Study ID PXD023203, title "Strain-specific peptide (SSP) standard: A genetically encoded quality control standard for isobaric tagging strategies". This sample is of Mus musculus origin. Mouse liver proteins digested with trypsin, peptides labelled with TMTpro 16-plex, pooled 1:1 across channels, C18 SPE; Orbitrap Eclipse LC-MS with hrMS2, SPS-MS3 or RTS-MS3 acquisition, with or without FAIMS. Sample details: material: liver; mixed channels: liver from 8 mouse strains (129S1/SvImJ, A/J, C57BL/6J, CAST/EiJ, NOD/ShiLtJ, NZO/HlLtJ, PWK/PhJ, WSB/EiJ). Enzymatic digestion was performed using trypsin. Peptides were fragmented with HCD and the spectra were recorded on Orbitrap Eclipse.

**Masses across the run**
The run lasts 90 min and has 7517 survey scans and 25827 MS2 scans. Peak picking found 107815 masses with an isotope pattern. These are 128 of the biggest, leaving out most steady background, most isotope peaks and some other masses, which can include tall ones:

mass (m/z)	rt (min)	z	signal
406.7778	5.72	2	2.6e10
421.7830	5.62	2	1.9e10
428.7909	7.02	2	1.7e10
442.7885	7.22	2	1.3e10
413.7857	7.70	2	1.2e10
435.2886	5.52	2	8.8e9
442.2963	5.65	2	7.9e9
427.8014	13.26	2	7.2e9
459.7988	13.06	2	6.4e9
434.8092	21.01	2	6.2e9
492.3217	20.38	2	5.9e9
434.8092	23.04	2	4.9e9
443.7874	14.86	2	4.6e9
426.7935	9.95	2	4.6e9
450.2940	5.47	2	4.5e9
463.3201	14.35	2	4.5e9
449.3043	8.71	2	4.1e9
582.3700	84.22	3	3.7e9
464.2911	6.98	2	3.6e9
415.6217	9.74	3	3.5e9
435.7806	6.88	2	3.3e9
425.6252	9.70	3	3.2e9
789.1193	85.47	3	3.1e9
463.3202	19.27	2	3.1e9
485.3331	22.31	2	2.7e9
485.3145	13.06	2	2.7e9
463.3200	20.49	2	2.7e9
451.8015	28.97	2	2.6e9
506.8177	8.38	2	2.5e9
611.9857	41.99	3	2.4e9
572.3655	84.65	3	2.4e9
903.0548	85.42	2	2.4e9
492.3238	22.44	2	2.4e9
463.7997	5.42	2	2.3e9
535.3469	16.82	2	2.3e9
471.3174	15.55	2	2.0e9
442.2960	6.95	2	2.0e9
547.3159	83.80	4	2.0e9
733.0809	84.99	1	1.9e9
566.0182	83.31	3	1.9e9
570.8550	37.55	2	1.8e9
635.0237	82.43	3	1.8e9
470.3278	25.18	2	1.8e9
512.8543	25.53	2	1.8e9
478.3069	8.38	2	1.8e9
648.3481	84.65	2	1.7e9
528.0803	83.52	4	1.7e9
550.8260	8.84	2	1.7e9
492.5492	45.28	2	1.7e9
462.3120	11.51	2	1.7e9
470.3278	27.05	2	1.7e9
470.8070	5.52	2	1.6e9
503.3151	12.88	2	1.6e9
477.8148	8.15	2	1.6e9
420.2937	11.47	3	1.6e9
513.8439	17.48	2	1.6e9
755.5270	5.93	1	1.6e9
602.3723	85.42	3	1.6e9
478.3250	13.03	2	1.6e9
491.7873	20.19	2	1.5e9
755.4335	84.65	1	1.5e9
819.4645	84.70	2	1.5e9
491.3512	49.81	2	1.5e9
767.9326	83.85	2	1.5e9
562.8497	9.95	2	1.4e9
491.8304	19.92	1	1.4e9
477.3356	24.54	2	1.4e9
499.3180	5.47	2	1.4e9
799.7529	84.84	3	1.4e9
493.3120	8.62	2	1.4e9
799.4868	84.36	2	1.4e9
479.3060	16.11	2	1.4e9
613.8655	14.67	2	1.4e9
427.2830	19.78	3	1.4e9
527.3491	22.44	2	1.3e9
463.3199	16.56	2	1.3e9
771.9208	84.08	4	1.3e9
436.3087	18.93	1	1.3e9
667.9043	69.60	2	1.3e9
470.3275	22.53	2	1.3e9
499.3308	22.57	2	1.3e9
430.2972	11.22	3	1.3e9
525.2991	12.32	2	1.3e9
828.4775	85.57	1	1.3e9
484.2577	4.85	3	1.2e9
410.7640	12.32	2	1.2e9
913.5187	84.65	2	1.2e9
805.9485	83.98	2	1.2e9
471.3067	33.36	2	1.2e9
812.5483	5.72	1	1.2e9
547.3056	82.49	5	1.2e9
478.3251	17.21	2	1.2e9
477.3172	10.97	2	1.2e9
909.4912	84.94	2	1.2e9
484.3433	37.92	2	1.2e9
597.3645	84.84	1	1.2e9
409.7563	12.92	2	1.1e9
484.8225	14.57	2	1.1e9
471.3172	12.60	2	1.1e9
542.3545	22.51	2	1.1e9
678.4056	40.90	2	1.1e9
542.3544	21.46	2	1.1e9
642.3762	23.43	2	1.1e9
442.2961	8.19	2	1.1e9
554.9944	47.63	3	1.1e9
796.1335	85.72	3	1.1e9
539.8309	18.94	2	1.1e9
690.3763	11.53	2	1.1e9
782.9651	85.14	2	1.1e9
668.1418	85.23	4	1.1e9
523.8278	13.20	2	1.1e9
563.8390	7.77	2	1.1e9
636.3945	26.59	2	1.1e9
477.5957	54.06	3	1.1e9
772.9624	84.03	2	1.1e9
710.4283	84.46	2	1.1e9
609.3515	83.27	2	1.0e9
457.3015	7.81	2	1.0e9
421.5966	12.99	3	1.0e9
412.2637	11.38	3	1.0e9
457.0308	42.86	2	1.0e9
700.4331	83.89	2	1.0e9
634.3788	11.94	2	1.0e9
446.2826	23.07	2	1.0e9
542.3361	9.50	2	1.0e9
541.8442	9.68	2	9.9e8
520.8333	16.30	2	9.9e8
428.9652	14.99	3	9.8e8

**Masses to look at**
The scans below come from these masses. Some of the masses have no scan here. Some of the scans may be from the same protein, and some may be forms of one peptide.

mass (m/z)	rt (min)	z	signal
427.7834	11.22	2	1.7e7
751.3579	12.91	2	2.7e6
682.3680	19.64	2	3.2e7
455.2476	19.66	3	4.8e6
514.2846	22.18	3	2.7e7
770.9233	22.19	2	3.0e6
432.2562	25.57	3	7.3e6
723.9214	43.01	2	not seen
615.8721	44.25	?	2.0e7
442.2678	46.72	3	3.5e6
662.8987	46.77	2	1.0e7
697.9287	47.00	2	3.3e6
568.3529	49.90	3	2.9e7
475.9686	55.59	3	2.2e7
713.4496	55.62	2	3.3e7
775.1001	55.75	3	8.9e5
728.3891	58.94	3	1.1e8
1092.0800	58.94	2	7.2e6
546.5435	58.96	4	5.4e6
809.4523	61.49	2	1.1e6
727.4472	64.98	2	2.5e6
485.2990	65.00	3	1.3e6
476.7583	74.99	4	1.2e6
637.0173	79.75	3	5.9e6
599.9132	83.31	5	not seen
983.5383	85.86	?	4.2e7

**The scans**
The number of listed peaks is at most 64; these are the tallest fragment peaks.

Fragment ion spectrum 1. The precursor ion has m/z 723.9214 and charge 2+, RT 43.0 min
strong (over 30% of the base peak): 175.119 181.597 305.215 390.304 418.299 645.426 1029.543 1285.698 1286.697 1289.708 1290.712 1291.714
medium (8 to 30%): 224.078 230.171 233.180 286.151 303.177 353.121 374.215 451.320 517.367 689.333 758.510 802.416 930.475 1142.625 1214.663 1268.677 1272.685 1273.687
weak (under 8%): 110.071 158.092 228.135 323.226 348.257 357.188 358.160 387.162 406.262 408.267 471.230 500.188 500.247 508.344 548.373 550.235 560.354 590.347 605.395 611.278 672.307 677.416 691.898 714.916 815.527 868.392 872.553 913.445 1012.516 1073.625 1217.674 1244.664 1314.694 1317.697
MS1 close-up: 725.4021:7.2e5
Identified fragments: y1 +R at 175.119; y2 +Q at 303.177; y3 +A at 374.215; y7 at 689.333; y8 +I at 802.416; y9 +Q at 930.475; y10 +V at 1029.543; b1 +[TMTpro]-I at 418.299; b2 +V at 517.367; b3 +Q at 645.426; b4 +I at 758.510; b5 +G at 815.527; b6 +G at 872.553; b8 +SN at 1073.625; y1-NH3 at 158.092; y2-NH3 at 286.151; y3-NH3 at 357.188; y4-NH3 at 471.230; y7-NH3 at 672.307; y9-NH3 at 913.445; y10-NH3 at 1012.516; a1 at 390.304; precursor-H2O++ at 714.916; internal-IGG at 228.135; whole tag at 305.215
Call: [TMTpro]-IVQIGGSNAQR (0.99)

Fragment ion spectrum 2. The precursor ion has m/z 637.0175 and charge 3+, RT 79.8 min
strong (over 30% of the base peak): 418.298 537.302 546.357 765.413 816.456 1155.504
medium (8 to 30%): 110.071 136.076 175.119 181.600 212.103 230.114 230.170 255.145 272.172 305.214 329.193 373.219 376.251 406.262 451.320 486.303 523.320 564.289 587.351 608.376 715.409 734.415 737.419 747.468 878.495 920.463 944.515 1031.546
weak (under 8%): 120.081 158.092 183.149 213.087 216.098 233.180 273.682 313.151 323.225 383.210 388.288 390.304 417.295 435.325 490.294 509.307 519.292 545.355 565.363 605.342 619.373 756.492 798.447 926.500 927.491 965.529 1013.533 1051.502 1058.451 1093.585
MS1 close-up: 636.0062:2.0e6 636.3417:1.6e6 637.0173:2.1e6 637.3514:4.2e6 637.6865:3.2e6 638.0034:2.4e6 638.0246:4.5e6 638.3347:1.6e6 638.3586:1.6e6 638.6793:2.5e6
Identified fragments: y1 +R at 175.119; y2 +P at 272.172; y3 +T at 373.219; y4 +L at 486.303; y5 +T at 587.351; y6 +Q at 715.409; y7 +T at 816.456; y8 +Q at 944.515; y9 +S at 1031.546; b1 +[TMTpro]-T at 406.262; b2 +M at 537.302; b4 +VE at 765.413; b5 +L at 878.495; b6 +S at 965.529; b7 +Q at 1093.585; y1-NH3 at 158.092; y2-NH3 at 255.145; y7-H2O at 798.447; y8-H2O at 926.500; y8-NH3 at 927.491; y9-H2O at 1013.533; b2-H2O at 519.292; a2 at 509.307; a3 at 608.376; a4 at 737.419; internal-QT-H2O at 212.103; internal-SQ at 216.098; internal-QT at 230.114; whole tag at 305.214
Call: [TMTpro]-TMVELSQTQTLTPR (0.99)

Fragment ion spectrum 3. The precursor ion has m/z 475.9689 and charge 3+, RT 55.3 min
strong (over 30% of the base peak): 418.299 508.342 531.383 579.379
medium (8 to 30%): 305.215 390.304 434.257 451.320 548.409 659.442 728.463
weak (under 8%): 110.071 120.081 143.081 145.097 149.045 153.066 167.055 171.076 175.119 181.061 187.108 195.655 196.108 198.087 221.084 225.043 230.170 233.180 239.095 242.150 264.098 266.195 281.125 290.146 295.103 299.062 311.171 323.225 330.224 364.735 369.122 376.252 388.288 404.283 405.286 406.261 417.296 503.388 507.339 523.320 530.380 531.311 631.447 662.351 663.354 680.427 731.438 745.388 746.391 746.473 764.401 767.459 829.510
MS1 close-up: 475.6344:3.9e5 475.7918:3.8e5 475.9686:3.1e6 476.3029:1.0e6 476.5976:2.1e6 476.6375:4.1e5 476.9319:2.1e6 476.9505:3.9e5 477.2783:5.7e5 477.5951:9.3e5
Identified fragments: y1 +K[TMTpro] at 451.320; y2 +G at 508.342; y3 +A at 579.379; y4 +T at 680.427; y5 +S at 767.459; b1 +[TMTpro]-I at 418.299; b2 +L at 531.383; b3 +Q at 659.442; b4 +S at 746.473; b4-H2O at 728.463; b5-H2O at 829.510; a1 at 390.304; a2 at 503.388; a3 at 631.447; internal-LQ at 242.150; whole tag at 305.215
Call: [TMTpro]-ILQSTAGK[TMTpro] (0.99)

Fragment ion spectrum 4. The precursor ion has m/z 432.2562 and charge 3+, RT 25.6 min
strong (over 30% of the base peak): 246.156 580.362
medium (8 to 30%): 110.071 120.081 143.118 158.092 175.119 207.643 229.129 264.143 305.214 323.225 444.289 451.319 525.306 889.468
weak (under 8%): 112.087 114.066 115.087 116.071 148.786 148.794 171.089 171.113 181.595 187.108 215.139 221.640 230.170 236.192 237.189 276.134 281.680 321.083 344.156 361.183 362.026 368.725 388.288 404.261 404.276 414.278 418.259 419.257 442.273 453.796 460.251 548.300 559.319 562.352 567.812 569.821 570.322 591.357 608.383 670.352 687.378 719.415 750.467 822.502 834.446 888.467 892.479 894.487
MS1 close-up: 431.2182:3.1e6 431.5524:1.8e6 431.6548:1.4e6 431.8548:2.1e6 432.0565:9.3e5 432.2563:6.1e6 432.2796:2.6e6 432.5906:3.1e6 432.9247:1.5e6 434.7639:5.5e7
Identified fragments: y1 +R at 175.119; y2 +A at 246.156; y3 +D at 361.183; y4 +V at 460.251; y5 +V at 559.319; y6 +Q at 687.378; y7 +F at 834.446; b2 +[TMTpro]-RF at 608.383; b3++ +Q at 368.725; b4++ +V at 418.259; b6++ +VD at 525.306; y1-NH3 at 158.092; y2-NH3 at 229.129; y3-NH3 at 344.156; y6-NH3 at 670.352; b2-NH3 at 591.357; b3-NH3 at 719.415; internal-FQ at 276.134; R-NH3 immonium at 112.087; F immonium at 120.081; whole tag at 305.214
Call: [TMTpro]-RFQVVDAR (0.99)

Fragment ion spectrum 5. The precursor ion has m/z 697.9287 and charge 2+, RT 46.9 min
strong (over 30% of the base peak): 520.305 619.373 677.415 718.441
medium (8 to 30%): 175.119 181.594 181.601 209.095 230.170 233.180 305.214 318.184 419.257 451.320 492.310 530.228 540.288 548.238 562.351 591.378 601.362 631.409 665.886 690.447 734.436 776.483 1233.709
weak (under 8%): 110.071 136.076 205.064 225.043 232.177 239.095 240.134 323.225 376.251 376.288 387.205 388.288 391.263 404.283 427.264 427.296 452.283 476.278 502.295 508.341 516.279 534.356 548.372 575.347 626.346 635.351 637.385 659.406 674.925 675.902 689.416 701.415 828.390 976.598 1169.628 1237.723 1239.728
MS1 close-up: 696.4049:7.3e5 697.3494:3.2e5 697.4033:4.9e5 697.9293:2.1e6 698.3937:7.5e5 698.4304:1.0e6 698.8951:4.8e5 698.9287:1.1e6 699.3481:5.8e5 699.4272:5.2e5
Identified fragments: y1 +K[TMTpro] at 451.320; y3 +PT[Formyl] at 677.415; y4 +V at 776.483; y6 +TV at 976.598; b1 +[TMTpro]-N at 419.257; b2 +T at 520.305; b3 +V at 619.373; b4 +V at 718.441; y2-H2O at 562.351; y3-H2O at 659.406; b2-H2O at 502.295; b3-H2O at 601.362; b4-NH3 at 701.415; a1 at 391.263; a2 at 492.310; a3 at 591.378; a4 at 690.447; precursor-NH3++ at 689.416; whole tag at 305.214
Call: [TMTpro]-NTVVPT[Formyl]K[TMTpro] (0.85)

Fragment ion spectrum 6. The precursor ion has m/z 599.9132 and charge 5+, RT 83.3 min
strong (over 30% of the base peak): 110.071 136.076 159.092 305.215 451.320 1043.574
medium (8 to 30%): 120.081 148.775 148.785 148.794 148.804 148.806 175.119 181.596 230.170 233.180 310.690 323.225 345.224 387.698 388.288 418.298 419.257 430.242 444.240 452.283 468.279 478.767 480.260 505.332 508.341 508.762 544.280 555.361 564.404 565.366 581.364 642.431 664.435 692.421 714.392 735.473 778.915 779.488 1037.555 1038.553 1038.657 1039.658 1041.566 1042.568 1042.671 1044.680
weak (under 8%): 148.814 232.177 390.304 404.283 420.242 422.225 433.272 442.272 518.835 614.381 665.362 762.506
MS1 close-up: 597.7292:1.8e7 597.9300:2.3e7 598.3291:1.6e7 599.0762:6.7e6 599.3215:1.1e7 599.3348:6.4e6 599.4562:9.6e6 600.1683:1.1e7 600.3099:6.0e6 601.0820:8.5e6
Identified fragments: y1 +R at 175.119; y3 +LG at 345.224; y6 +ALI at 642.431; y7 +H at 779.488; b1 +[TMTpro]-H at 442.272; b4++ +AM[Oxidation]N at 387.698; b5++ +L at 444.240; b6++ +E at 508.762; b7++ +A at 544.280; H immonium at 110.071; Y immonium at 136.076; whole tag at 305.215
Call: [TMTpro]-HAM[Oxidation]NLEAVNTYEGTHDIHALILGR (0.90)

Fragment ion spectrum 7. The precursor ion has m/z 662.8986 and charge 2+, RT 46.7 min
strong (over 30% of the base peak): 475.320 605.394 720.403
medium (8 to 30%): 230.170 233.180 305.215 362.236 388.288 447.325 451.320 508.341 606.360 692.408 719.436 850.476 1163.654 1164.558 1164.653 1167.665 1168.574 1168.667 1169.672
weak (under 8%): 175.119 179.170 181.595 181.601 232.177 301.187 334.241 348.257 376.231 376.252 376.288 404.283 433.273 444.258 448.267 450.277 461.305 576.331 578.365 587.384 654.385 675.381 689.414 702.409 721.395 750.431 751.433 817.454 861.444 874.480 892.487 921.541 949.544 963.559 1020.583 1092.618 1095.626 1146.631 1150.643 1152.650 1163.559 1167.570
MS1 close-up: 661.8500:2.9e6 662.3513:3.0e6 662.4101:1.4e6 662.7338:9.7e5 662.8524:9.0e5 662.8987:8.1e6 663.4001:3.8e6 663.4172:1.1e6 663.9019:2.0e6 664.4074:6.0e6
Identified fragments: y1 +K[TMTpro] at 451.320; y2 +G at 508.341; y3 +P at 605.394; y4 +N at 719.436; y5 +M at 850.476; y6 +L at 963.559; b1 +[TMTpro]-G at 362.236; b2 +L at 475.320; b3 +M at 606.360; b4 +N at 720.403; b5 +P at 817.454; b6 +G at 874.480; y3-H2O at 587.384; y4-NH3 at 702.409; a1 at 334.241; a2 at 447.325; a3 at 578.365; a4 at 692.408; precursor-NH3++ at 654.385; whole tag at 305.215
Call: [TMTpro]-GLMNPGK[TMTpro] (0.99)

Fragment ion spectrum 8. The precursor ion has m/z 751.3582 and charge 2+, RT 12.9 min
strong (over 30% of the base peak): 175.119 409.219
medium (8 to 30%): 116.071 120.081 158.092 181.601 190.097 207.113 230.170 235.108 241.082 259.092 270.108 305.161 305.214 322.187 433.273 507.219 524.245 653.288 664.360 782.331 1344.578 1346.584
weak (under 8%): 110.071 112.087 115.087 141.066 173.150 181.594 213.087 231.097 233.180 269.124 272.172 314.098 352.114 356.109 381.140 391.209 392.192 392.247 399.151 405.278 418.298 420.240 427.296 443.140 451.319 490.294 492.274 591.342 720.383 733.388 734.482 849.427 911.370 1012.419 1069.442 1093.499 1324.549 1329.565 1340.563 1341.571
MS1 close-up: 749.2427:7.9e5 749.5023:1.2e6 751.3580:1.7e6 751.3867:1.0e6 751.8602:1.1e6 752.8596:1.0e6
Identified fragments: y1 +R at 175.119; y2 +F at 322.187; y3 +S at 409.219; y4 +D at 524.245; y5 +E at 653.288; y6 +E at 782.331; y7 +E at 911.370; y8 +T at 1012.419; y9 +G at 1069.442; b1 +[TMTpro]-Q at 433.273; b2 +G at 490.294; b3 +T at 591.342; b4 +E at 720.383; b5 +E at 849.427; b7 +ED at 1093.499; y1-NH3 at 158.092; y2-NH3 at 305.161; y3-H2O at 391.209; y3-NH3 at 392.192; y4-NH3 at 507.219; a1 at 405.278; internal-SF-CO at 207.113; internal-TE-H2O at 213.087; internal-TE at 231.097; internal-SF at 235.108; internal-EE-H2O at 241.082; internal-EE at 259.092; R-NH3 immonium at 112.087; F immonium at 120.081; whole tag at 305.214
Call: [TMTpro]-QGTEEEDSFR (0.99)

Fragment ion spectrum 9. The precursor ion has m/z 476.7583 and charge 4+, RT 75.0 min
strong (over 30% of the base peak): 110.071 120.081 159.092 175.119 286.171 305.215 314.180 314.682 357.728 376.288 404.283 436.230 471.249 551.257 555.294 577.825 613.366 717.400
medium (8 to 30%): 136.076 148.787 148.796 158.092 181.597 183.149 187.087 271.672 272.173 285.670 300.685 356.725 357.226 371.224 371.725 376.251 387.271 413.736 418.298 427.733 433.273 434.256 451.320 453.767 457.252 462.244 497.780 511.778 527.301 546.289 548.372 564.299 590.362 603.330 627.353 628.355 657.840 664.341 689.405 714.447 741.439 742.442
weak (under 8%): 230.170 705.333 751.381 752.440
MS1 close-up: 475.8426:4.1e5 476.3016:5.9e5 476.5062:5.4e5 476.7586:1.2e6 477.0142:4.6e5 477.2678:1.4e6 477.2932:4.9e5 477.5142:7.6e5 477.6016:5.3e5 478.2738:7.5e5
Identified fragments: y1 +R at 175.119; y4 +GGF at 436.230; y5 +D at 551.257; y6 +L at 664.341; b1 +[TMTpro]-A at 376.251; b4 +FGH at 717.400; b5++ +H at 427.733; b6++ +S at 471.249; b8++ +VS at 564.299; y1-NH3 at 158.092; y3-NH3++ at 181.597; b6-H2O++ at 462.244; b7-H2O++ at 511.778; b8-H2O++ at 555.294; a4 at 689.405; H immonium at 110.071; F immonium at 120.081; whole tag at 305.215
Call: [TMTpro]-AFGHHSVSLLDGGFR (0.99)

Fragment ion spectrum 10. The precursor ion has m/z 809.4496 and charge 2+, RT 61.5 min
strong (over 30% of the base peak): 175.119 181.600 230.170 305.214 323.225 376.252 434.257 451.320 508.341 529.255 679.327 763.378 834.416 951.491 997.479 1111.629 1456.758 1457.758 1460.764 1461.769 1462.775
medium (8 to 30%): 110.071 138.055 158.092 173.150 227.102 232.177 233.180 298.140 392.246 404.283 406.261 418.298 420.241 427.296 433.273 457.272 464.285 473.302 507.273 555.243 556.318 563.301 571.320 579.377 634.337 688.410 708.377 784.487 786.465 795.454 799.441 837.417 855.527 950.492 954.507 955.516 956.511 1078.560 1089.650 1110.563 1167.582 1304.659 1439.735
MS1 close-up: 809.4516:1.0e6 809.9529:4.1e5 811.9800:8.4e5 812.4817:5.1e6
Identified fragments: y1 +K[TMTpro] at 451.320; y2 +G at 508.341; y4 +YL at 784.487; y5 +A at 855.527; b1 +[TMTpro]-E at 434.257; b2 +T[Formyl] at 563.301; b3 +A at 634.337; b4 +E at 763.378; b5 +A at 834.416; b6 +Y at 997.479; b7 +L at 1110.563; b8 +G at 1167.582; a1 at 406.261; whole tag at 305.214
Call: [TMTpro]-ET[Formyl]AEAYLGK[TMTpro] (0.90)

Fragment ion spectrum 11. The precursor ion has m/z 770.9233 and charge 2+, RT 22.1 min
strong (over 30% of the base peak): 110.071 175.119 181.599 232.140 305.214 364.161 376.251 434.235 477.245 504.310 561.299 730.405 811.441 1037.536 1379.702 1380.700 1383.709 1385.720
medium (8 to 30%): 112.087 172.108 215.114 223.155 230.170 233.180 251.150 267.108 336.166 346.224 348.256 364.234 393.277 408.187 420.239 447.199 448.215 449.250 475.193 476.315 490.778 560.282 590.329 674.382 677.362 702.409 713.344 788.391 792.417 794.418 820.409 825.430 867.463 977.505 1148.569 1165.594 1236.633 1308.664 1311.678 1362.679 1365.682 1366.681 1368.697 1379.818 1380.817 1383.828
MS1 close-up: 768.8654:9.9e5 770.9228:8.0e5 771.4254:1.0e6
Identified fragments: y1 +R at 175.119; y2 +G at 232.140; y4 +SE at 448.215; y5 +I at 561.299; y6 +I at 674.382; y7 +H at 811.441; y9 +PE at 1037.536; y10 +Q at 1165.594; b1 +[TMTpro]-A at 376.251; b2 +Q at 504.310; b4 +PE at 730.405; b5 +H at 867.463; b5++ at 434.235; b6++ +I at 490.778; y2-NH3 at 215.114; y7-NH3 at 794.418; y10-NH3 at 1148.569; a1 at 348.256; a2 at 476.315; a4 at 702.409; internal-HI-CO at 223.155; internal-HI at 251.150; internal-EH at 267.108; internal-PEH at 364.161; internal-HII at 364.234; internal-PEHI at 477.245; internal-PEHII at 590.329; internal-PEHIIS at 677.362; H immonium at 110.071; R-NH3 immonium at 112.087; whole tag at 305.214
Call: [TMTpro]-AQPEHIISEGR (0.99)

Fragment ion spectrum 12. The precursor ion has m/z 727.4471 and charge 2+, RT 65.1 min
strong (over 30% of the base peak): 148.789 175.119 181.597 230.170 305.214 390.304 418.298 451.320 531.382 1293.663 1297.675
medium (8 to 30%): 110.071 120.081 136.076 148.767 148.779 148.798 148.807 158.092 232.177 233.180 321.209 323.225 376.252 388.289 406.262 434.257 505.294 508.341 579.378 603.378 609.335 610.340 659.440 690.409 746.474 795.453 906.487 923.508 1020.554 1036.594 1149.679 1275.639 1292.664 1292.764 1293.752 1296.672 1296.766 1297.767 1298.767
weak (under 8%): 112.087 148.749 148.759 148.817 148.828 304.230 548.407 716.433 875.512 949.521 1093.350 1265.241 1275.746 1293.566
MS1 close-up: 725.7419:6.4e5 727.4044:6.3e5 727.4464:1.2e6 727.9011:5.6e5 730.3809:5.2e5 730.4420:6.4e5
Against scan 3, this peptide measures about 27.99 Da heavier. Recurring here: scan 3's b1, b2, b3, b4, y1, y2 and y3. Shifted by that mass: scan 3's y5 to 795.453.
Identified fragments: y1 +K[TMTpro] at 451.320; y2 +G at 508.341; y3 +A at 579.378; y5 +ST[Formyl] at 795.453; y6 +Q at 923.508; y7 +L at 1036.594; b1 +[TMTpro]-I at 418.298; b2 +L at 531.382; b3 +Q at 659.440; b4 +S at 746.474; b5 +T[Formyl] at 875.512; y4-H2O at 690.409; y6-NH3 at 906.487; a1 at 390.304; whole tag at 305.214
Call: [TMTpro]-ILQST[Formyl]AGK[TMTpro] (0.85)

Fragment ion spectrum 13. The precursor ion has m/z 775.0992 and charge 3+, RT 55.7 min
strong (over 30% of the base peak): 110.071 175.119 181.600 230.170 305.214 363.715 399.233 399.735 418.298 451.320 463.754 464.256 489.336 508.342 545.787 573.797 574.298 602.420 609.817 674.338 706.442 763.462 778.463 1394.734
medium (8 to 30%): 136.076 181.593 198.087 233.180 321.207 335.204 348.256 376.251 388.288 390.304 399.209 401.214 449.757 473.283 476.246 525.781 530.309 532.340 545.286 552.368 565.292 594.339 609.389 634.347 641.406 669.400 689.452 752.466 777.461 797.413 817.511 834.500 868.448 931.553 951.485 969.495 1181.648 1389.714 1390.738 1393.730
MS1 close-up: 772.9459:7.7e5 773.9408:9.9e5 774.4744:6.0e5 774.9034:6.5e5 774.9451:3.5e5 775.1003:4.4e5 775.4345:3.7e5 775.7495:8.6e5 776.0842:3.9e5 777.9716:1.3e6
Identified fragments: y1 +K[TMTpro] at 451.320; y2 +G at 508.342; y3 +T at 609.389; y4 +P at 706.442; y5 +G at 763.462; y6 +A at 834.500; b1 +[TMTpro]-L at 418.298; b2 +A at 489.336; b3 +L at 602.420; b4 +S at 689.452; b5 +Q at 817.511; b6 +N at 931.553; a1 at 390.304; whole tag at 305.214
Call: [TMTpro]-LALSQNQQSSGAAGPTGK[TMTpro] (0.99)

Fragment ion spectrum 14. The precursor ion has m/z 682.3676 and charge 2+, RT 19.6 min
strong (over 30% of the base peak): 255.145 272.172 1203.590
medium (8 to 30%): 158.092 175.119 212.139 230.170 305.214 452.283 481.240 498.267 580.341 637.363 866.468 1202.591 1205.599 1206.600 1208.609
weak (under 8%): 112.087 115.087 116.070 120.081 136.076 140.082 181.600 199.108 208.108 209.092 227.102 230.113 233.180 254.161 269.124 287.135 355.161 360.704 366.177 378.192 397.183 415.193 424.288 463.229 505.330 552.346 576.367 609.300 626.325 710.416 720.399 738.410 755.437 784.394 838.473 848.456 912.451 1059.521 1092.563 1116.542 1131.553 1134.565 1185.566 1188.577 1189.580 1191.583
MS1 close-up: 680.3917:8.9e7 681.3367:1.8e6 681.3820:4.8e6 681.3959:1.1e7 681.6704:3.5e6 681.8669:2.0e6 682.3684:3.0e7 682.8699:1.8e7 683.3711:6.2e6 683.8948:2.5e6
Identified fragments: y1 +R at 175.119; y2 +P at 272.172; y4 +PE at 498.267; y5 +Q at 626.325; y7 +GT at 784.394; y8 +Q at 912.451; b1 +[TMTpro]-F at 452.283; b2 +Q at 580.341; b3 +G at 637.363; b4 +T at 738.410; b5 +Q at 866.468; b7 +PE at 1092.563; y1-NH3 at 158.092; y2-H2O at 254.161; y2-NH3 at 255.145; y4-NH3 at 481.240; y5-NH3 at 609.300; b4-H2O at 720.399; b5-H2O at 848.456; a1 at 424.288; a2 at 552.346; a4 at 710.416; a5 at 838.473; internal-PE-CO at 199.108; internal-PE-H2O at 209.092; internal-PE at 227.102; internal-TQ at 230.113; internal-QGT-H2O at 269.124; internal-QGT at 287.135; internal-QPE at 355.161; internal-QGTQ at 415.193; R-NH3 immonium at 112.087; F immonium at 120.081; whole tag at 305.214
Call: [TMTpro]-FQGTQPEPR (0.99)

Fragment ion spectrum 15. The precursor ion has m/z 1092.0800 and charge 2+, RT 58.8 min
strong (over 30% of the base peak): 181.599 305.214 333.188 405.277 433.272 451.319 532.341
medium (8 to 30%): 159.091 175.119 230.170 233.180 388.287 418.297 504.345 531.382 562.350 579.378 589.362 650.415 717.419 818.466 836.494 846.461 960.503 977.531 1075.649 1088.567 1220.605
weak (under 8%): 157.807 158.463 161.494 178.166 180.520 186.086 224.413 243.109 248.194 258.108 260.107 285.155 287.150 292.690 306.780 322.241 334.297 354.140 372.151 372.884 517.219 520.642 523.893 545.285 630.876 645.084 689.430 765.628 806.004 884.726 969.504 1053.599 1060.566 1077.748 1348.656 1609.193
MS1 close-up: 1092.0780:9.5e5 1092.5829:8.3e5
Identified fragments: y1 +K[TMTpro] at 451.319; y2 +Q at 579.378; y3 +A at 650.415; y4 +W at 836.494; b1 +[TMTpro]-Q at 433.272; b2 +V at 532.341; b3 +G at 589.362; b4 +Q at 717.419; b5 +E at 846.461; b6 +N at 960.503; b7 +Q at 1088.567; y2-NH3 at 562.350; a1 at 405.277; a2 at 504.345; a4 at 689.430; a5 at 818.466; a7 at 1060.566; internal-GQ at 186.086; internal-NQ at 243.109; internal-QE at 258.108; internal-QM at 260.107; internal-VGQ at 285.155; internal-QEN-H2O at 354.140; internal-QEN at 372.151; internal-MQWA at 517.219; W immonium at 159.091; whole tag at 305.214
Call: [TMTpro]-QVGQENQMQWAQK[TMTpro] (0.99)

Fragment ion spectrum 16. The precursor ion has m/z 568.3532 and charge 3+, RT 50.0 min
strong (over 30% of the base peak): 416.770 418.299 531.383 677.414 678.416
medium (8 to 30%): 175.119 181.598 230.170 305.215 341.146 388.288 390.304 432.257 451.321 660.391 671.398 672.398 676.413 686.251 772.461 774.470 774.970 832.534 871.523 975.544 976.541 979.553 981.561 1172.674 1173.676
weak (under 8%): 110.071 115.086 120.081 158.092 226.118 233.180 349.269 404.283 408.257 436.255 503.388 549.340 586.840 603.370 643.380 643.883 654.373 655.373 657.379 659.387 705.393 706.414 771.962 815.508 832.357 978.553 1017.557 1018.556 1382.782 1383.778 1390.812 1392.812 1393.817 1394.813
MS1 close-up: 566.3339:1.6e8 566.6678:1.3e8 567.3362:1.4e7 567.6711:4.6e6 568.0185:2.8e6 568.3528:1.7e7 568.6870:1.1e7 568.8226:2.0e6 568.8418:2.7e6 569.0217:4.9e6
Identified fragments: y1 +R at 175.119; y4 +PQK[TMTpro] at 832.534; y4++ at 416.770; y7 +PQD at 1172.674; y7++ at 586.840; y8++ +L at 643.380; b1 +[TMTpro]-L at 418.299; b2 +L at 531.383; b5 +PQD at 871.523; y1-NH3 at 158.092; y4-NH3 at 815.508; y4-NH3++ at 408.257; a1 at 390.304; a2 at 503.388; internal-PQD at 341.146; whole tag at 305.215; y8++ iso1 at 643.883; y7 iso1 at 1173.676
Call: [TMTpro]-LLPQDPQK[TMTpro]R (0.98)

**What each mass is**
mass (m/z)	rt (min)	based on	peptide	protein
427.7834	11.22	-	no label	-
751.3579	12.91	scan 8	[TMTpro]-QGTEEEDSFR	Parp3
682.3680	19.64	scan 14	[TMTpro]-FQGTQPEPR	Mpst
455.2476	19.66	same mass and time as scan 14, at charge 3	[TMTpro]-FQGTQPEPR	Mpst
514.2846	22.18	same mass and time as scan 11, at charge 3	[TMTpro]-AQPEHIISEGR	Mpst
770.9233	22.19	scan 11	[TMTpro]-AQPEHIISEGR	Mpst
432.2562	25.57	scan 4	[TMTpro]-RFQVVDAR	Mpst
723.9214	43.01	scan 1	[TMTpro]-IVQIGGSNAQR	Ttc38
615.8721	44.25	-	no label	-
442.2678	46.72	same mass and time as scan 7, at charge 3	[TMTpro]-GLMNPGK[TMTpro]	Ldhd
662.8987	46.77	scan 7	[TMTpro]-GLMNPGK[TMTpro]	Ldhd
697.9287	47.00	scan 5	[TMTpro]-NTVVPT[Formyl]K[TMTpro]	Hspa5
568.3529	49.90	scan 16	[TMTpro]-LLPQDPQK[TMTpro]R	Gstz1
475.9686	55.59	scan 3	[TMTpro]-ILQSTAGK[TMTpro]	Gstz1
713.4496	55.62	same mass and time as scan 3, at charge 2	[TMTpro]-ILQSTAGK[TMTpro]	Gstz1
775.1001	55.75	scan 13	[TMTpro]-LALSQNQQSSGAAGPTGK[TMTpro]	Luc7l3
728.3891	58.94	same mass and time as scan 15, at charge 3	[TMTpro]-QVGQENQMQWAQK[TMTpro]	Gstz1
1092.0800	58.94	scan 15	[TMTpro]-QVGQENQMQWAQK[TMTpro]	Gstz1
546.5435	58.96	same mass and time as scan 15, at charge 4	[TMTpro]-QVGQENQMQWAQK[TMTpro]	Gstz1
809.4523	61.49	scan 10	[TMTpro]-ET[Formyl]AEAYLGK[TMTpro]	Hspa5
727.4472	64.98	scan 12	[TMTpro]-ILQST[Formyl]AGK[TMTpro]	Gstz1
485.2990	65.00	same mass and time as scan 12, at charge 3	[TMTpro]-ILQST[Formyl]AGK[TMTpro]	Gstz1
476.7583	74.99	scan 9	[TMTpro]-AFGHHSVSLLDGGFR	Mpst
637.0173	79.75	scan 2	[TMTpro]-TMVELSQTQTLTPR	Ttc38
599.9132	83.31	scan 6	[TMTpro]-HAM[Oxidation]NLEAVNTYEGTHDIHALILGR	Gcdh
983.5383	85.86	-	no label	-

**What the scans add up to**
- Scans 1 and 2: 2 peptides of Tetratricopeptide repeat protein 38 (Ttc38, A3KMP2). These scans cover residues 91-104 and 401-411 of its 465 residues.
- Scans 3, 12, 15 and 16: 3 peptides of Maleylacetoacetate isomerase (Gstz1, Q9WVL0). These scans cover residues 88-96, 121-133 and 145-152 of its 216 residues.
- Scans 4, 9, 11 and 14: 4 peptides of 3-mercaptopyruvate sulfurtransferase (Mpst, Q99J99). These scans cover residues 119-133, 177-184, 189-197 and 283-293 of its 297 residues.
- Scans 5 and 10: 2 peptides of Endoplasmic reticulum chaperone BiP (Hspa5, P20029). These scans cover residues 156-164 and 441-447 of its 655 residues.